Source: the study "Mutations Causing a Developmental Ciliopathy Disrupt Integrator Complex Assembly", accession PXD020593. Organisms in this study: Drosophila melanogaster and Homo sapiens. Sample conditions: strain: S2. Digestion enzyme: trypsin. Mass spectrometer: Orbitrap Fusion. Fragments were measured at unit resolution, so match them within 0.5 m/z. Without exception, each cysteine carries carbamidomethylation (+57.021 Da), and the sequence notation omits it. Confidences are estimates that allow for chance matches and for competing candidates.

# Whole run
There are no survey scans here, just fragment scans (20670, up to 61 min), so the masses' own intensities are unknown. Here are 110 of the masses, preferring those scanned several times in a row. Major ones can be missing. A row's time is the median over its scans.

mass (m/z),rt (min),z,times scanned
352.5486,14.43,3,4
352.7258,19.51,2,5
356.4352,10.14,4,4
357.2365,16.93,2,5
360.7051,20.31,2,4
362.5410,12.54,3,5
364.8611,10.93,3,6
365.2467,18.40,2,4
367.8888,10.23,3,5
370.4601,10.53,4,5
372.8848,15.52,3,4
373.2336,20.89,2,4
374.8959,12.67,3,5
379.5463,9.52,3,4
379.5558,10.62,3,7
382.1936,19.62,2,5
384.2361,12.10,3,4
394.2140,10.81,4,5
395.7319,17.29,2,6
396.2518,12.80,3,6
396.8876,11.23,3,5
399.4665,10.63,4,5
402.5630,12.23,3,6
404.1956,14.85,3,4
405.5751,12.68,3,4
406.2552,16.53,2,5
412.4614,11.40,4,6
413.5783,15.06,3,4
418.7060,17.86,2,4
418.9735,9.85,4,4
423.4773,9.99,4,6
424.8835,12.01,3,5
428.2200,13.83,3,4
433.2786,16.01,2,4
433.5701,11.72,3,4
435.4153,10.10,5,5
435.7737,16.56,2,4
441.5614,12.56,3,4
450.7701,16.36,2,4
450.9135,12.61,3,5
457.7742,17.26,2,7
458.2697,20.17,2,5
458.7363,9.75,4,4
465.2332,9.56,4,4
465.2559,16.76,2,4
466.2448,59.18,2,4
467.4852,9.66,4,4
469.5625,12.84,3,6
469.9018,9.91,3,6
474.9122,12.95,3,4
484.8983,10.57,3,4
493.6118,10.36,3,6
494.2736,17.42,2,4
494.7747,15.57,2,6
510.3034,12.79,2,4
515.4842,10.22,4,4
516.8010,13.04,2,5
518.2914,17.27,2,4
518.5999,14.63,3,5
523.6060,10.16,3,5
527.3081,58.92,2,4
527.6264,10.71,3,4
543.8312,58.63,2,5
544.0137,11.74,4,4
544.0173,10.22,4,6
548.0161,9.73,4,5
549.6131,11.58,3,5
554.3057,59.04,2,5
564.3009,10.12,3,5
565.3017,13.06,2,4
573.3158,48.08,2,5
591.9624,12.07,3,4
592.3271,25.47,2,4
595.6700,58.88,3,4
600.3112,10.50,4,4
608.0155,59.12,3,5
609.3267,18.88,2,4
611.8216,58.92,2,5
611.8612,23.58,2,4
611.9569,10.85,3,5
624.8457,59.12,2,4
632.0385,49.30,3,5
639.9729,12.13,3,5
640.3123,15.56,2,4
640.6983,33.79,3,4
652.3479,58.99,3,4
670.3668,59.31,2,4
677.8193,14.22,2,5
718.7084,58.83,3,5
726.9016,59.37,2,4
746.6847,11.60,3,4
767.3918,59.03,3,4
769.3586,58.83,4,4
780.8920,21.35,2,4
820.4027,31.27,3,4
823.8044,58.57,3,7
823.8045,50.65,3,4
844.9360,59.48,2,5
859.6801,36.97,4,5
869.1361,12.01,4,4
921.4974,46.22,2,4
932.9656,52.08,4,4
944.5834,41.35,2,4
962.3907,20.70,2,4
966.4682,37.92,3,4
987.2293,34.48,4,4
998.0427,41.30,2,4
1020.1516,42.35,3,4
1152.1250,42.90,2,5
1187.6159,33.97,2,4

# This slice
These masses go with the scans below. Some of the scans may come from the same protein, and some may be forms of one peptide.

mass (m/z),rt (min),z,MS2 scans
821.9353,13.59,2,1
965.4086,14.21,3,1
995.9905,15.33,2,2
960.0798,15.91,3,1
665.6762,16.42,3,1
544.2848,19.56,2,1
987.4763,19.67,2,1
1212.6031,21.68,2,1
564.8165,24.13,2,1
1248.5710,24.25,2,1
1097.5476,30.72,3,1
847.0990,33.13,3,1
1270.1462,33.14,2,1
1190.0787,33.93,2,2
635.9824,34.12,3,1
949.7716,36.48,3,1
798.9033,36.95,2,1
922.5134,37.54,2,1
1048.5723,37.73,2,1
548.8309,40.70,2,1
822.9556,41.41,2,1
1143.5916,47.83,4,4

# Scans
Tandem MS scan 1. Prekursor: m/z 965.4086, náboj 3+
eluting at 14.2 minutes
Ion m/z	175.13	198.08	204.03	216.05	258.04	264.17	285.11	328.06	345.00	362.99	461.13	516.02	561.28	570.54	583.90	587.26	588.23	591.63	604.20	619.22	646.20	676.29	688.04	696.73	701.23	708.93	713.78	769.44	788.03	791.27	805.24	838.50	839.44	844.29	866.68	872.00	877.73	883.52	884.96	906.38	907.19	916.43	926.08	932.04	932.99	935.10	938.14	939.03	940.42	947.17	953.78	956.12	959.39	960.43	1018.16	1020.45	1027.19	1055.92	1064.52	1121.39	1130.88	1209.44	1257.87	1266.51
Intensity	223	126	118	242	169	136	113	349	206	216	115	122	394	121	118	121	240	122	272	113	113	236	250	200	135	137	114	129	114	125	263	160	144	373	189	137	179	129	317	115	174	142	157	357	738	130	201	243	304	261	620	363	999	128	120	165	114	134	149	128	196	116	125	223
Fragment annotation: precursor-H2O^3 = 959.39, y5 = 561.28, b15^2 = 844.29, y7 = 805.24, b2 = 216.05, y6 = 676.29, y23^2 = 1266.51, y1 = 175.13, b3 = 362.99, b3-H2O = 345.00, b17^2 = 938.14, y13^2 = 696.73, y9 = 1020.45, y17^2 = 916.43, y10 = 1121.39, b2-H2O = 198.08, b14-H2O^2 = 791.27, y8 = 906.38
Sequences that fit:
1. QSM[+15.9949]PCEEANHTNSPSSTNTEDSVLSR (confidence 90%)

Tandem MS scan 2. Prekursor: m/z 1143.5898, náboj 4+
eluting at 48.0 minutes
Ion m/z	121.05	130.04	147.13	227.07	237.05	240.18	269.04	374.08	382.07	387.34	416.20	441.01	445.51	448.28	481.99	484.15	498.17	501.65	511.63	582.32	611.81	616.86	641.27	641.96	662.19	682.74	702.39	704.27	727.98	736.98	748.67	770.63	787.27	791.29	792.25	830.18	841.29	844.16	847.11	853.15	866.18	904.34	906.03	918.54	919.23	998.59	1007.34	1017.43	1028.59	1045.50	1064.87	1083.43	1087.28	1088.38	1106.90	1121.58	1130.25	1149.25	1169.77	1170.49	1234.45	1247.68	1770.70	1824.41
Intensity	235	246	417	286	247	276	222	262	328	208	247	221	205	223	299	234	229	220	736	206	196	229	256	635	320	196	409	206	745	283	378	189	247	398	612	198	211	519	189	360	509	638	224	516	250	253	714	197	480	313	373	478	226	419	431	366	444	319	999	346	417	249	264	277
Fragment annotation: -
Sequences that fit: no peptide assigned

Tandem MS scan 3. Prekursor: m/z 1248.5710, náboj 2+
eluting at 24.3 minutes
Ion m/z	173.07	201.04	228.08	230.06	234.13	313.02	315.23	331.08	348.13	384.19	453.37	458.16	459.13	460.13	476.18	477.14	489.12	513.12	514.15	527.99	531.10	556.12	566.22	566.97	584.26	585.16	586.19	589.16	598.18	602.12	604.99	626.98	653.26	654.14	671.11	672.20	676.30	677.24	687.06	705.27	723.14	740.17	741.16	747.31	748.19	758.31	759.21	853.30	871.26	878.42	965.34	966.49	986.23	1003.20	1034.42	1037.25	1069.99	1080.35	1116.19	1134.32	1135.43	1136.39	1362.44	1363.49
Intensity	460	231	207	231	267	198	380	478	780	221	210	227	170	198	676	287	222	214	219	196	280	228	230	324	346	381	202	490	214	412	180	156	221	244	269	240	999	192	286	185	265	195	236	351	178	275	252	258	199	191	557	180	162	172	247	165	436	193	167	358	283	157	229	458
Fragment annotation: y6 = 676.30, y3 = 348.13, y4 = 476.18, y9 = 965.34, y5 = 589.16, a2 = 173.07, b6 = 602.12, b6-NH3 = 585.16, b3 = 315.23, b11 = 1134.32, y7 = 747.31, b6-H2O = 584.26, y4+i = 477.14, b11+i = 1135.43, b5 = 531.10, b8-H2O = 758.31, b7-H2O = 671.11, y2 = 234.13, b2 = 201.04, y13 = 1362.44, y4-H2O = 458.16, b5-NH3 = 514.15, b5-H2O = 513.12, b9-H2O = 871.26, y10 = 1080.35, y6+i = 677.24, y8 = 878.42, y9+i = 966.49, b10 = 1003.20, b10-NH3 = 986.23
Sequences that fit:
1. SLNDTASSLNMPANDSMASLQNSK (confidence 99%)

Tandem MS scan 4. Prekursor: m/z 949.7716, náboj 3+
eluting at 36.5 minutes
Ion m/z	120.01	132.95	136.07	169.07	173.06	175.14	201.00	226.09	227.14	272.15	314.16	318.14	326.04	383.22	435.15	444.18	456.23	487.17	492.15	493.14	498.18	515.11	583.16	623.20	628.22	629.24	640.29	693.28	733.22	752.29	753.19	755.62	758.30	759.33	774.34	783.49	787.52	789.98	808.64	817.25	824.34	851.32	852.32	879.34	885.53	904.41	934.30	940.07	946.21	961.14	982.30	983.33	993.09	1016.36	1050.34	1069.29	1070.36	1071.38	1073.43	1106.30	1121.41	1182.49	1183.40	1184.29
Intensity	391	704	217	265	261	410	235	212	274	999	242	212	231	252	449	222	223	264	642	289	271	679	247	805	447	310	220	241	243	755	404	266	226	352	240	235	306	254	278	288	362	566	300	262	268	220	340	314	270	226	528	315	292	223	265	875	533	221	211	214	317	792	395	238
Fragment annotation: y2 = 272.15, y9 = 1069.29, y5 = 623.20, y10 = 1182.49, y6 = 752.29, b5 = 515.11, y4 = 492.15, y7 = 851.32, y9+i = 1070.36, y8 = 982.30, y3 = 435.15, b6 = 628.22, y1 = 175.14, y6+i = 753.19, y10+i = 1183.40, b15-H2O^2 = 824.34, b7 = 759.33, y8+i = 983.33, y7+i = 852.32, y4+i = 493.14, b5-NH3 = 498.18, y15-H2O^2 = 885.53, y13^2 = 755.62, a5 = 487.17, a2 = 173.06, b13^2 = 733.22, b2 = 201.00, y17^2 = 1016.36, Y immonium = 136.07
Sequences that fit:
1. AESNLLMGDEYNQTVLSMVEMGYPR (confidence 99%)

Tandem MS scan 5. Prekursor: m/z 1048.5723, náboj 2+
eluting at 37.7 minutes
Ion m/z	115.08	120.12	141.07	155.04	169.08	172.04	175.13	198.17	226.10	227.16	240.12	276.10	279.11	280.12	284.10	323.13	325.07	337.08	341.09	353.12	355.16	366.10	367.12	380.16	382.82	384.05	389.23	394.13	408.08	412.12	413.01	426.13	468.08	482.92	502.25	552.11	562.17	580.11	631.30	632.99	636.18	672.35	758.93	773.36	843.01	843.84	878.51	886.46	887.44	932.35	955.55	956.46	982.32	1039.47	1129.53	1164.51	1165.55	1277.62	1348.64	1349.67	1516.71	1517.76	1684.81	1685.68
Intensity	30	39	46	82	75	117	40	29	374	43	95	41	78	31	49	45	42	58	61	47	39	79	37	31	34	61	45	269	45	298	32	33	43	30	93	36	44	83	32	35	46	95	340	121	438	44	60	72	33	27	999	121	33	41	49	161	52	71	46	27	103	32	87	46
Fragment annotation: y19^2 = 955.55, y16^2 = 843.01, y14^2 = 758.93, b5 = 412.12, b5-H2O = 394.13, y10 = 1164.51, y7 = 773.36, y14 = 1516.71, y6 = 672.35, y4 = 502.25, y16 = 1684.81, b7 = 580.11, b2-H2O = 169.08, y8 = 886.46, y11 = 1277.62, a5 = 384.05, b4 = 341.09, y17^2 = 878.51, y10+i = 1165.55, b3 = 284.10, y16+i = 1685.68, y12 = 1348.64, b4-H2O = 323.13, y3 = 389.23, b7-H2O = 562.17, precursor-H2O^2 = 1039.47, y2 = 276.10, y1 = 175.13, a7 = 552.11, y8+i = 887.44, y14+i = 1517.76, b5+i = 413.01, b11 = 932.35, y12+i = 1349.67
Sequences that fit:
1. GEPGAPAPAALDYLTGILITR (confidence 99%)

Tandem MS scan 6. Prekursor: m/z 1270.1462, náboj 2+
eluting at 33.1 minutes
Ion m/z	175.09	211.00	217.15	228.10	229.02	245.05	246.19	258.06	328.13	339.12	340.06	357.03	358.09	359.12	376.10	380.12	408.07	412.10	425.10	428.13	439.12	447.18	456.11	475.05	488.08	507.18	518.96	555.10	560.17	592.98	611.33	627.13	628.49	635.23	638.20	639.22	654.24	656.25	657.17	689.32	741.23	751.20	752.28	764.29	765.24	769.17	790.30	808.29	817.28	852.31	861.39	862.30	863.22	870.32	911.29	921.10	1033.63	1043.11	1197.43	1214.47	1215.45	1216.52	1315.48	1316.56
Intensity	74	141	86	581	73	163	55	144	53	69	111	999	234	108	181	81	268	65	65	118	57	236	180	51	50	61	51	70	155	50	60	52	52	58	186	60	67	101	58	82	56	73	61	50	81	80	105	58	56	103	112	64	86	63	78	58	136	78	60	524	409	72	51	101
Fragment annotation: b3 = 357.03, b2 = 228.10, y11 = 1214.47, y11+i = 1215.45, y4 = 447.18, y3 = 376.10, b4 = 456.11, y5 = 560.17, b2-NH3 = 211.00, y18-H2O^2 = 1033.63, a4 = 428.13, y8 = 861.39, b3-NH3 = 340.06, y7 = 790.30, b7 = 863.22, y6 = 689.32, y14^2 = 765.24, y1 = 175.09, b3-H2O = 339.12, y8+i = 862.30, y11-NH3 = 1197.43, b4-NH3 = 439.12, y12 = 1315.48
Sequences that fit:
1. VQEVPFYFTLTPQQATEIASNR (confidence 99%)

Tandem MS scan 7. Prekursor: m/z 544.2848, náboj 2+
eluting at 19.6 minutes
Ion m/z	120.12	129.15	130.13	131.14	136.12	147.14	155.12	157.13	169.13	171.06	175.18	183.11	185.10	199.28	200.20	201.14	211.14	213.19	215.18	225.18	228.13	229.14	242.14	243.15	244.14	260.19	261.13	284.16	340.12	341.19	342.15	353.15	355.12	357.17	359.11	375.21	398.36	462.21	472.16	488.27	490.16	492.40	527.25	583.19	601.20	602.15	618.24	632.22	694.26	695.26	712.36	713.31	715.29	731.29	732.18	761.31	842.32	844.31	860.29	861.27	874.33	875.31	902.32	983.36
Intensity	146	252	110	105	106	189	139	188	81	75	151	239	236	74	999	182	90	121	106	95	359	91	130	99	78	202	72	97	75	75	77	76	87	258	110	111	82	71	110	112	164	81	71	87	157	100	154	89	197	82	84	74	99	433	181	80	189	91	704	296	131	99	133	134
Fragment annotation: a2 = 200.20, y7 = 860.29, y6 = 731.29, b2 = 228.13, y7+i = 861.27, b3 = 357.17, y1-H2O = 129.15, y2 = 260.19, y1 = 147.14, y6+i = 732.18, y4 = 490.16, y5-NH3 = 601.20, y5 = 618.24, y2-H2O = 242.14, y3 = 375.21, y4-H2O = 472.16, b2-NH3 = 211.14, b3-NH3 = 340.12
Sequences that fit:
1. NLELQDDLK (confidence 99%)

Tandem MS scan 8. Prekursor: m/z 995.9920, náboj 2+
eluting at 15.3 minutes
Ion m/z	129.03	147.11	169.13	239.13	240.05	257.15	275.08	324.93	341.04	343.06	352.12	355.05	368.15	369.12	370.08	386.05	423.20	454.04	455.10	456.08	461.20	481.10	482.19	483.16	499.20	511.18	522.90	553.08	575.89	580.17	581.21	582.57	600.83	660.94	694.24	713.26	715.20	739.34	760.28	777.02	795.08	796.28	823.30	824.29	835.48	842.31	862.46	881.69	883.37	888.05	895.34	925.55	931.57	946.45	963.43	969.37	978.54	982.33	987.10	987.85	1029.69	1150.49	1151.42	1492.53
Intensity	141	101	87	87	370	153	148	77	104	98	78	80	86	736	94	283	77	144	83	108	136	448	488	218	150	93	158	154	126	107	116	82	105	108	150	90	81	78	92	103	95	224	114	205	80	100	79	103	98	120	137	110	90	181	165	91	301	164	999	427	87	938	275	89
Fragment annotation: precursor-H2O^2 = 987.10, y11 = 1150.49, b3-NH3 = 369.12, b4-NH3 = 482.19, b4-H2O = 481.10, precursor-NH3^2 = 987.85, b2-NH3 = 240.05, b3 = 386.05, y11+i = 1151.42, y7 = 796.28, b7-NH3 = 824.29, y9 = 982.33, y2-H2O or b2 = 257.15, b6-H2O = 694.24, b4 = 499.20, y2 = 275.08, y1-H2O = 129.03, y4 = 461.20, y11^2 = 575.89, b5-NH3 = 581.21, b7-H2O = 823.30, b5-H2O = 580.17, y1 = 147.11, b3-NH3+i = 370.08, y14 = 1492.53, b2-H2O = 239.13, b3-H2O = 368.15, y6 = 739.34
Sequences that fit:
1. QQELVNEPAGEGYDSVKK (confidence 99%)

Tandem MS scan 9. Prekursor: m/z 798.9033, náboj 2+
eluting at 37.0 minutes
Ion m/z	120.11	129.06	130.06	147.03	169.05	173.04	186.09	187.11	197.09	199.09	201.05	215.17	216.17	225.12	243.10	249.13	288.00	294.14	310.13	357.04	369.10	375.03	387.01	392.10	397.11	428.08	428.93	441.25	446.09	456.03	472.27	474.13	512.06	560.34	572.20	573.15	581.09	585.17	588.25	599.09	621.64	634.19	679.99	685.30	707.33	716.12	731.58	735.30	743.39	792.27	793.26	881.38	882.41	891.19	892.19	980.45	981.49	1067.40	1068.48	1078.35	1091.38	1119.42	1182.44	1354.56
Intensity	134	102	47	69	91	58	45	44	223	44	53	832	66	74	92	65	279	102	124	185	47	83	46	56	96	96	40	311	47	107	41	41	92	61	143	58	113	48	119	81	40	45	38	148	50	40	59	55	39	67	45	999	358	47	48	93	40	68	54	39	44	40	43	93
Fragment annotation: -
Sequences that fit: not identified

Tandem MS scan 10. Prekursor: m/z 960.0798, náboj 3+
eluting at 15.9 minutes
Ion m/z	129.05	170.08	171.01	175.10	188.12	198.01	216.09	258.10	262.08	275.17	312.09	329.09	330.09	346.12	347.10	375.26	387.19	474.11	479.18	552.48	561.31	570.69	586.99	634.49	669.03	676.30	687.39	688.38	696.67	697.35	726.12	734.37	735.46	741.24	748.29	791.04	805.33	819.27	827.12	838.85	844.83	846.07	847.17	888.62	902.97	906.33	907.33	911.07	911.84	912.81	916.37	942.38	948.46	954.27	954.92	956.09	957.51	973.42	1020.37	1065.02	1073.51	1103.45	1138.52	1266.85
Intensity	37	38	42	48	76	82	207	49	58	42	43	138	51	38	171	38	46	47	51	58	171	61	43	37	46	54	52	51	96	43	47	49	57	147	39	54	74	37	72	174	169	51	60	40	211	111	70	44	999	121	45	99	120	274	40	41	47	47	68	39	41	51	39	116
Relative to scan 1, the neutral mass is about 15.99 Da lighter. The peaks in common include that scan's y1, y5, y6, y7, y8, y9, y13^2 and y23^2. Shifted by that mass: that scan's b3 to 347.10.
Fragment annotation: y25-NH3^3 or y25-H2O^3 = 911.84, precursor-H2O^3 = 954.27, b2 = 216.09, y16-H2O^2 or y23-H2O^3 = 838.85, y5 = 561.31, b3 = 347.10, y23^3 = 844.83, b3-H2O = 329.09, y23^2 = 1266.85, y8 = 906.33, y13^2 = 696.67, b2-H2O = 198.01, y7 = 805.33, y9 = 1020.37, y2 = 262.08, y6 = 676.30, y10-H2O = 1103.45, y1 = 175.10, y18^2 = 973.42, y20^2 = 1073.51, y3 = 375.26
Sequences that fit:
1. QSMPCEEANHTNSPSSTNTEDSVLSR (confidence 99%)

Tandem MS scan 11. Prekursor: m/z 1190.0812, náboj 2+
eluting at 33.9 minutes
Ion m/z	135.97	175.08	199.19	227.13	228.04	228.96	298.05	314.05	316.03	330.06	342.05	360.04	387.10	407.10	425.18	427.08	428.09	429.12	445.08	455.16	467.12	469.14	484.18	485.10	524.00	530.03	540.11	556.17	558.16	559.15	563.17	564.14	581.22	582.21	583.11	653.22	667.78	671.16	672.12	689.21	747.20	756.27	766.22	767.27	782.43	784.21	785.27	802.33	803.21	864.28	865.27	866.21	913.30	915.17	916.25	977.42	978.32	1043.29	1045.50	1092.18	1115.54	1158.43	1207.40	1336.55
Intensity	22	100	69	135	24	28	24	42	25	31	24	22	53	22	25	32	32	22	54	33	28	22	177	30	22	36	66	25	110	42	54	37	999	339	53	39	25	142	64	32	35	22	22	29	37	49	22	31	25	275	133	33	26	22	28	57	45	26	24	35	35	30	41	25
Fragment annotation: y5 = 581.22, y5+i = 582.21, y7 = 864.28, y4 = 484.18, b6 = 671.16, b2 = 227.13, y7+i = 865.27, y1 = 175.08, a2 = 199.19, b6+i = 672.12, y8 = 977.42, y5-H2O = 563.17, y3 = 387.10, b7 = 784.21, y10 = 1207.40, b6-H2O = 653.22, b4 = 455.16, y4+i = 485.10, y6 = 767.27, y4-NH3 = 467.12, y11 = 1336.55, b7+i = 785.27, a7 = 756.27
Sequences that fit:
1. IIIDSEIMQEDDLPWPPPDR (confidence 99%)

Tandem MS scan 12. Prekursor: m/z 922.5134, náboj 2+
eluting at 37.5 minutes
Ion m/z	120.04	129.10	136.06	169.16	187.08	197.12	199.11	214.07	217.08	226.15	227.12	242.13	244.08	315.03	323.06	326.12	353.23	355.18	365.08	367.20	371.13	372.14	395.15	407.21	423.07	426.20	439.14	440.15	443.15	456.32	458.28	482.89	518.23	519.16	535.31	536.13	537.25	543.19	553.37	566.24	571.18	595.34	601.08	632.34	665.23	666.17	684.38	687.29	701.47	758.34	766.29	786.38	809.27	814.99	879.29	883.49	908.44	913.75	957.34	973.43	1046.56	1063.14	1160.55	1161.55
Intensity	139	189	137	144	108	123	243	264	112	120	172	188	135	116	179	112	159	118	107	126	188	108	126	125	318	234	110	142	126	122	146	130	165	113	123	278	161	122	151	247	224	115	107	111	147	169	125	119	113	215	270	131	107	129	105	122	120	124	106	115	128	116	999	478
Fragment annotation: y11 = 1160.55, y11+i = 1161.55, y7 = 766.29, a2 = 214.07, b5 = 571.18, y1-H2O = 129.10, b2 = 242.13, b3 = 371.13, y5 = 518.23, y6 = 665.23, b4 = 458.28, b4-H2O = 440.15, F immonium = 120.04, b6 = 684.38, a5 = 543.19, y2-NH3 = 187.08, y8 = 879.29
Sequences that fit:
1. QLESLLPALITFANEGK (confidence 95%)

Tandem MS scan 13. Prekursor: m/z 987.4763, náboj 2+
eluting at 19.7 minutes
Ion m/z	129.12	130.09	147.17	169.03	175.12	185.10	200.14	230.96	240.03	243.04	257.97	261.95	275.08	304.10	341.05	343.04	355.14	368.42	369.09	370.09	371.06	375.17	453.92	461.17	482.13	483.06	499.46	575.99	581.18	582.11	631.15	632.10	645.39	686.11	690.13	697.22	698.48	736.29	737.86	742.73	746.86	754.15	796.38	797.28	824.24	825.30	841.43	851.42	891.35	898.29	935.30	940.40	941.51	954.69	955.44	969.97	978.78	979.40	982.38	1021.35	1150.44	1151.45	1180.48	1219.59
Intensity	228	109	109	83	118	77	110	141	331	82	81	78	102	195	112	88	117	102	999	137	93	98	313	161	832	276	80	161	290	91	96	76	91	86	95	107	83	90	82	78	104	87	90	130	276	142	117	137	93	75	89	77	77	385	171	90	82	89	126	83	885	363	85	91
Compared with scan 8, the neutral mass is about 17.03 Da lighter. Shared peaks include scan 8's y2, y4, y7, y9 and y11. Moved by the same mass: that scan's b3 to 369.09, b4 to 482.13.
Fragment annotation: b3 = 369.09, y11 = 1150.44, b4 = 482.13, y11+i = 1151.45, b2 = 240.03, b5 = 581.18, b4+i = 483.06, b7 = 824.24, y4 = 461.17, b7+i = 825.30, b3+i = 370.09, y9 = 982.38, a3 = 341.05, y13^2 = 697.22, y14^2 = 746.86, y2 = 275.08, b5+i = 582.11, y7 = 796.38, a10 = 1021.35
Sequences that fit:
1. [-17.0265]-QQELVNEPAGEGYDSVKK (confidence 99%)

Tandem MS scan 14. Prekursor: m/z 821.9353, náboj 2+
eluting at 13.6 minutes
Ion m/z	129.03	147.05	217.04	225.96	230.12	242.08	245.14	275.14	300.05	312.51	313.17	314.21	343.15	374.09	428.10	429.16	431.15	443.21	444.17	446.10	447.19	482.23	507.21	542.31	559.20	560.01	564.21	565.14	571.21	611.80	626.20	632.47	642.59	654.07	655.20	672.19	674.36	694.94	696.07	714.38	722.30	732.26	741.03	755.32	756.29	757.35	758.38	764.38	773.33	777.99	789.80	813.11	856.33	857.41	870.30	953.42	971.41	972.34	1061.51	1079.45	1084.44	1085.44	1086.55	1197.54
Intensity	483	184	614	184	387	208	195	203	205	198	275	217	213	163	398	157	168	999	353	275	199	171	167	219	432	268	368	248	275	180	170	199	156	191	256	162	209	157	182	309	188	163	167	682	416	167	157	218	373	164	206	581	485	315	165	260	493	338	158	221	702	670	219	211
Fragment annotation: y4 = 443.21, y10 = 1084.44, y7 = 755.32, b2 = 217.04, precursor-H2O^2 = 813.11, y9 = 971.41, y8 = 856.33, y1-H2O = 129.03, b5 = 559.20, y7+i = 756.29, b4-H2O = 428.10, y4+i = 444.17, y9+i = 972.34, y8+i = 857.41, y13^2 = 714.38, b4 = 446.10, y5 = 571.21, y9-H2O = 953.42, b6-NH3 = 655.20, y11 = 1197.54, b3-H2O = 300.05, y2 = 275.14, y1 = 147.05, b8-H2O = 870.30, b6 = 672.19
Sequences that fit:
1. SETQILDTPSKPAQK (confidence 99%)

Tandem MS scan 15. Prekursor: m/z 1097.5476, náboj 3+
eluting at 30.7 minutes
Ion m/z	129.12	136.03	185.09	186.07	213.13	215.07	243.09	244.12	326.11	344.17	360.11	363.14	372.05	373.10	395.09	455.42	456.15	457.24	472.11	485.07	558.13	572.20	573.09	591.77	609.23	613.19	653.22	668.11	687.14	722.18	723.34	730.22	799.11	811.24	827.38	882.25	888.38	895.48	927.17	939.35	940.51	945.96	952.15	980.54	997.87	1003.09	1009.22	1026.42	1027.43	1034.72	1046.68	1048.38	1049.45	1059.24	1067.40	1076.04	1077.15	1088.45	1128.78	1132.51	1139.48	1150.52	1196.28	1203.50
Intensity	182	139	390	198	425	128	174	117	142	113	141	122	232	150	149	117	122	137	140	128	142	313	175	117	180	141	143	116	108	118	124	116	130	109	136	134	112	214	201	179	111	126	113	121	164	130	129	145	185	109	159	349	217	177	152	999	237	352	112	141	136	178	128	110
Fragment annotation: -
Sequences that fit: no peptide assigned

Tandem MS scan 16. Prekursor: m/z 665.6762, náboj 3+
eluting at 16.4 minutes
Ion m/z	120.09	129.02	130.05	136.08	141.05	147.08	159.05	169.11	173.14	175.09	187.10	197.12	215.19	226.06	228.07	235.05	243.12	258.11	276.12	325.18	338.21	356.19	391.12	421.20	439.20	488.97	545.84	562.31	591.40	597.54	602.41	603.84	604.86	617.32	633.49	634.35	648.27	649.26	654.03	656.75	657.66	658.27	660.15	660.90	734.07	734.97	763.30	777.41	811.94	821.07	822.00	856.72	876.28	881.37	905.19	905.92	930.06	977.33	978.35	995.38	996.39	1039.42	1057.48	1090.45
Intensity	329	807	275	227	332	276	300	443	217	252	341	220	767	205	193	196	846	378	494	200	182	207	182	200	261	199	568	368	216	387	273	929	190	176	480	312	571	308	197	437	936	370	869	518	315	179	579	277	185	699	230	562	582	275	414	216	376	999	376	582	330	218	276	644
Fragment annotation: y17^3 = 603.84, y15^2 = 821.07, y9 = 995.38, y16^2 = 856.72, y17^2 = 905.19, y10^2 = 562.31, b2 = 187.10, y9+i = 996.39, F immonium = 120.09, y13^2 = 734.07, a2 = 159.05, y14^2 = 777.41, y8-NH3 = 881.37, y1 = 175.09, y15-H2O^2 = 811.94
Sequences that fit:
1. GEPASSFPVKPTHTVMGPR (confidence 95%)

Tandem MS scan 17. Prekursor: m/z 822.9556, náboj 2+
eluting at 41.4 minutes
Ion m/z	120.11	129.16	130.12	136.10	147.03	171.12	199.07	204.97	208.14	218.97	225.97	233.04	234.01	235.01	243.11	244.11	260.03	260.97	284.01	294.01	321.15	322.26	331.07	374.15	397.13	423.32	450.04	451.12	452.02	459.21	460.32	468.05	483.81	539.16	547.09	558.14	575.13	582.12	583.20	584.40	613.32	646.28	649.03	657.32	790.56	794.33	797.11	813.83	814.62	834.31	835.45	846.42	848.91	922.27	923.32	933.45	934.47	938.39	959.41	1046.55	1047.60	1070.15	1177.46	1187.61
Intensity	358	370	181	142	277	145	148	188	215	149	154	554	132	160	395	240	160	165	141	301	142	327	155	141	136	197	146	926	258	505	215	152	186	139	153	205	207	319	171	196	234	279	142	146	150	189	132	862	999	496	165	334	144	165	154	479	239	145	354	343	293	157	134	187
Fragment annotation: b4-NH3 = 451.12, precursor-H2O^2 = 813.83, y5 = 459.21, y8 = 834.31, y9 = 933.45, y2-NH3 = 243.11, F immonium = 120.11, y10 = 1046.55, b5-NH3 = 582.12, y1 = 147.03, b4-NH3+i = 452.02, y9+i = 934.47, y5+i = 460.32, y6 = 558.14, b7-NH3 = 794.33, y8+i = 835.45, y2 = 260.03, y3 = 331.07, b2 = 225.97, b4 = 468.05, b3-H2O = 321.15, y11 = 1177.46
Sequences that fit:
1. QPIEMLVEFVGAALK (confidence 99%)

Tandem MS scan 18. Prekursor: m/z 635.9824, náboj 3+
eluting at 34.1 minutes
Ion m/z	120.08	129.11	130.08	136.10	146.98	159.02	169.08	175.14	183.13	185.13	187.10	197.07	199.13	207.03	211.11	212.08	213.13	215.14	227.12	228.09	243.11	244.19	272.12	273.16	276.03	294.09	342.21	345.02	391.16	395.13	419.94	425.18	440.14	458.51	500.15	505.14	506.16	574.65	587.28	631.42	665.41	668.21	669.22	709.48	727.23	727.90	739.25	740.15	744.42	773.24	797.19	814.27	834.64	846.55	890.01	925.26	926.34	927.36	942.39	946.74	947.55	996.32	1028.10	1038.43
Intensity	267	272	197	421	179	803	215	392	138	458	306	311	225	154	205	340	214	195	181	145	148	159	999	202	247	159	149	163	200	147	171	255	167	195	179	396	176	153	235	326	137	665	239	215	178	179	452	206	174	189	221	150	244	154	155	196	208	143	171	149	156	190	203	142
Fragment annotation: y6 = 668.21, y7 = 739.25, Y immonium = 136.10, y5 = 505.14, y1 = 175.14, b3-H2O = 212.08, y6+i = 669.22, b6 = 587.28, y7+i = 740.15, y8 = 925.26, y9 = 996.32, b15^2 = 773.24, y5+i = 506.16, b5-H2O = 440.14, b4 = 345.02
Sequences that fit:
1. ASADLEPIIAWAYGSADR (confidence 99%)

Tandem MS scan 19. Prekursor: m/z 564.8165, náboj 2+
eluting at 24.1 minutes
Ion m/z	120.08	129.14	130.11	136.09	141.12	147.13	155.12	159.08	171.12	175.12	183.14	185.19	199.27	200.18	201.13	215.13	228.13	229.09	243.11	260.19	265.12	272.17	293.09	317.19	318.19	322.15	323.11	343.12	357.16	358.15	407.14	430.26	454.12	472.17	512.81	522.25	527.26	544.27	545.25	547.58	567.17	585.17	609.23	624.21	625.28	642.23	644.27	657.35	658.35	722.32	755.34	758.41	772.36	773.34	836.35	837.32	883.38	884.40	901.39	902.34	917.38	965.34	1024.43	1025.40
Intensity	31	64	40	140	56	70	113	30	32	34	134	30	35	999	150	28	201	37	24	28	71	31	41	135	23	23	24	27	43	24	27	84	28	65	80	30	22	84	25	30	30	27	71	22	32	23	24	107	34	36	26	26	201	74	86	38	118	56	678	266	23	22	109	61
Fragment annotation: a2 = 200.18, y8 = 901.39, y8+i = 902.34, b2 = 228.13, y7 = 772.36, y3 = 317.19, y8-H2O = 883.38, y6 = 657.35, y4 = 430.26, y5 = 544.27, y7+i = 773.34, y1 = 147.13, b4 = 472.17, y1-H2O = 129.14, b3 = 357.16, y6+i = 658.35, b5-H2O = 567.17, b4-H2O = 454.12, y2 = 260.19, b5 = 585.17, y7-NH3 = 755.34, y5+i = 545.25, y2-NH3 = 243.11, y5-NH3 = 527.26
Sequences that fit:
1. NIEDLNIGLK (confidence 99%)

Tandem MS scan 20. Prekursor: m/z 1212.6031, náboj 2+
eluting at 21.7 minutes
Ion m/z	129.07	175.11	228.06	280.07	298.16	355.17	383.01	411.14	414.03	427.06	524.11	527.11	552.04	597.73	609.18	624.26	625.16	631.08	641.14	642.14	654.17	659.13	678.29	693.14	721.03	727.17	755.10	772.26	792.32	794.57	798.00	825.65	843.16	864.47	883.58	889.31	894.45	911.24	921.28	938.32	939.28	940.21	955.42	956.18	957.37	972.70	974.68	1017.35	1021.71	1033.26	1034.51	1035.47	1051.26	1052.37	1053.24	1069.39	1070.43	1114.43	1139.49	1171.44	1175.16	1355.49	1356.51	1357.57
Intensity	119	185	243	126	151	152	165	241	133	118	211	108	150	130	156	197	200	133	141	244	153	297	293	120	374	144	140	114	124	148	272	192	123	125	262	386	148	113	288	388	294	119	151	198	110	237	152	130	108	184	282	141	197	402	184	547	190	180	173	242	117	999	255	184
Fragment annotation: y14 = 1355.49, b10 = 1069.39, b10-NH3 = 1052.37, b9-H2O = 938.32, y9 = 889.31, y7 = 721.03, b6 = 659.13, y14^2 = 678.29, y21^2 = 1034.51, y18^2 = 883.58, y14+i = 1356.51, b6-NH3 = 642.14, b2 = 228.06, y12 = 1171.44, b9 = 956.18, b10+i = 1070.43, y1 = 175.11, b10-NH3+i = 1053.24, y11 = 1114.43, b6-H2O = 641.14, a6 = 631.08, y10 = 1017.35, y8 = 792.32, b8 = 843.16, b4-NH3 = 427.06, b9+i = 957.37, b5-H2O = 527.11
Sequences that fit:
1. LNESTNPSLIPSGPQPASATSAER (confidence 99%)

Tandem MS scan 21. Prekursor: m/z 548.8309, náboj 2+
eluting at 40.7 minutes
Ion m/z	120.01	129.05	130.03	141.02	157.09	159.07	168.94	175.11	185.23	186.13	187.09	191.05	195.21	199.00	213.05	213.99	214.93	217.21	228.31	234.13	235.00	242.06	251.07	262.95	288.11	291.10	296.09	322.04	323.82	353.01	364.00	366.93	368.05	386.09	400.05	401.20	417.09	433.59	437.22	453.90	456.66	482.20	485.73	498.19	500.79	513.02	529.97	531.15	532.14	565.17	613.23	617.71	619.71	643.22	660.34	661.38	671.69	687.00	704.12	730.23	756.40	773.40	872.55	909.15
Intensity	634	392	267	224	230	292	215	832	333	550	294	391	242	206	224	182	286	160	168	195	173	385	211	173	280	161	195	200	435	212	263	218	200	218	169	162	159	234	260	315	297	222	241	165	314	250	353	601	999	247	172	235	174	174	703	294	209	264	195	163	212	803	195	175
Fragment annotation: y4 = 532.14, y1 = 175.11, y6 = 773.40, y5 = 660.34, y5+i = 661.38, y2 = 288.11, b4 = 437.22, y1-H2O = 157.09, y6-NH3 = 756.40, y7 = 872.55, a3 = 296.09, y3 = 401.20
Sequences that fit:
1. [-17.0265]-QLVLQMLIR (confidence 99%)

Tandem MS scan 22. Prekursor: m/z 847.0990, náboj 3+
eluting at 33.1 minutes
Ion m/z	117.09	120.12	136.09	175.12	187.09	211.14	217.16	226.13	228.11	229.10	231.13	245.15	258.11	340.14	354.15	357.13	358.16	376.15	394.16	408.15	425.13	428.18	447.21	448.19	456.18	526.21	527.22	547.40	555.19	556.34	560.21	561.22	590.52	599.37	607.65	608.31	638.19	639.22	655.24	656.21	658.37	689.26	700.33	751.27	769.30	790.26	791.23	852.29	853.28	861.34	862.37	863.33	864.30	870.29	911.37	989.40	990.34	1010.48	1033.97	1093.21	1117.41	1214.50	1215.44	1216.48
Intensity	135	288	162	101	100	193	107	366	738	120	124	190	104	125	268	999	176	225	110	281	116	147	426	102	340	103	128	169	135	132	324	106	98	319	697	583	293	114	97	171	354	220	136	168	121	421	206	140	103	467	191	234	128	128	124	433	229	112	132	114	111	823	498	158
Same neutral mass as scan 6, in a different charge state and at about the same time. Recurring here: scan 6's y1, y3, y4, y5, y6, y7, y8 and y11.
Fragment annotation: b3 = 357.13, y11 = 1214.50, b2 = 228.11, y11^2 = 607.65, y11+i = 1215.44, y8 = 861.34, y9 = 989.40, y4 = 447.21, y7 = 790.26, y12^2 = 658.37, b4 = 456.18, y5 = 560.21, F immonium = 120.12, b7 = 863.33, y9+i = 990.34, y3 = 376.15, y6 = 689.26, y7+i = 791.23, y8+i = 862.37, b3+i = 358.16, Y immonium = 136.09, a4 = 428.18, b6 = 700.33, b7+i = 864.30, b3-NH3 = 340.14, y16-H2O^2 = 911.37, b8 = 1010.48, y10 = 1117.41, y5+i = 561.22, y4+i = 448.19, y1 = 175.12
Sequences that fit:
1. VQEVPFYFTLTPQQATEIASNR (confidence 99%)

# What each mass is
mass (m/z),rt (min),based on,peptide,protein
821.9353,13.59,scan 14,SETQILDTPSKPAQK,Su(var)2-10
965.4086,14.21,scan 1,QSM[+15.9949]PCEEANHTNSPSSTNTEDSVLSR,Rad23
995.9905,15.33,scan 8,QQELVNEPAGEGYDSVKK,Mad1
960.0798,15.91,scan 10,QSMPCEEANHTNSPSSTNTEDSVLSR,Rad23
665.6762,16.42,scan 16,GEPASSFPVKPTHTVMGPR,Col4a1
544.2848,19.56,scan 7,NLELQDDLK,Mad1
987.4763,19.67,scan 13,[-17.0265]-QQELVNEPAGEGYDSVKK,Mad1
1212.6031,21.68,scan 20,LNESTNPSLIPSGPQPASATSAER,Rad23
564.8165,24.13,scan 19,NIEDLNIGLK,Mad1
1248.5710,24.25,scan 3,SLNDTASSLNMPANDSMASLQNSK,Mad1
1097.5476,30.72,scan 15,not assigned,-
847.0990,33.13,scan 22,VQEVPFYFTLTPQQATEIASNR,Su(var)2-10
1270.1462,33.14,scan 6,VQEVPFYFTLTPQQATEIASNR,Su(var)2-10
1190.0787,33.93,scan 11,IIIDSEIMQEDDLPWPPPDR,mago
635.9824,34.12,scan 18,ASADLEPIIAWAYGSADR,tefu
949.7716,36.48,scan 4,AESNLLMGDEYNQTVLSMVEMGYPR,Rad23
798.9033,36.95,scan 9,not assigned,-
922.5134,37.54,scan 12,QLESLLPALITFANEGK,tefu
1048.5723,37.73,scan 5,GEPGAPAPAALDYLTGILITR,Col4a1
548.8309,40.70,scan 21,[-17.0265]-QLVLQMLIR,tefu
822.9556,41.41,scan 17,QPIEMLVEFVGAALK,tefu
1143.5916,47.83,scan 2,not assigned,-

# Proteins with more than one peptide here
- Scans 1, 4, 10 and 20: 3 peptides of UV excision repair protein RAD23 (Rad23, Q9XZE0). These scans cover residues 101-126, 149-173 and 209-232 of its 414 residues.
- Scans 3, 7, 8, 13 and 19: 4 peptides of FI09619p (Mad1, Q7KND8). These scans cover residues 55-78, 129-137, 408-417 and 497-514 of its 730 residues.
- Scans 5 and 16: 2 peptides of Collagen alpha-1(IV) chain (Col4a1, P08120). These scans cover residues 279-297 and 1540-1560 of its 1779 residues.
- Scans 6, 14 and 22: 2 peptides of Suppressor of variegation 2-10, isoform I (Su(var)2-10, A1Z7P5). These scans cover residues 200-221 and 460-474 of its 640 residues.
- Scans 12, 17, 18 and 21: 4 peptides of Serine/threonine-protein kinase ATM (tefu, Q5EAK6). These scans cover residues 495-503, 549-566, 765-779 and 2352-2368 of its 2767 residues.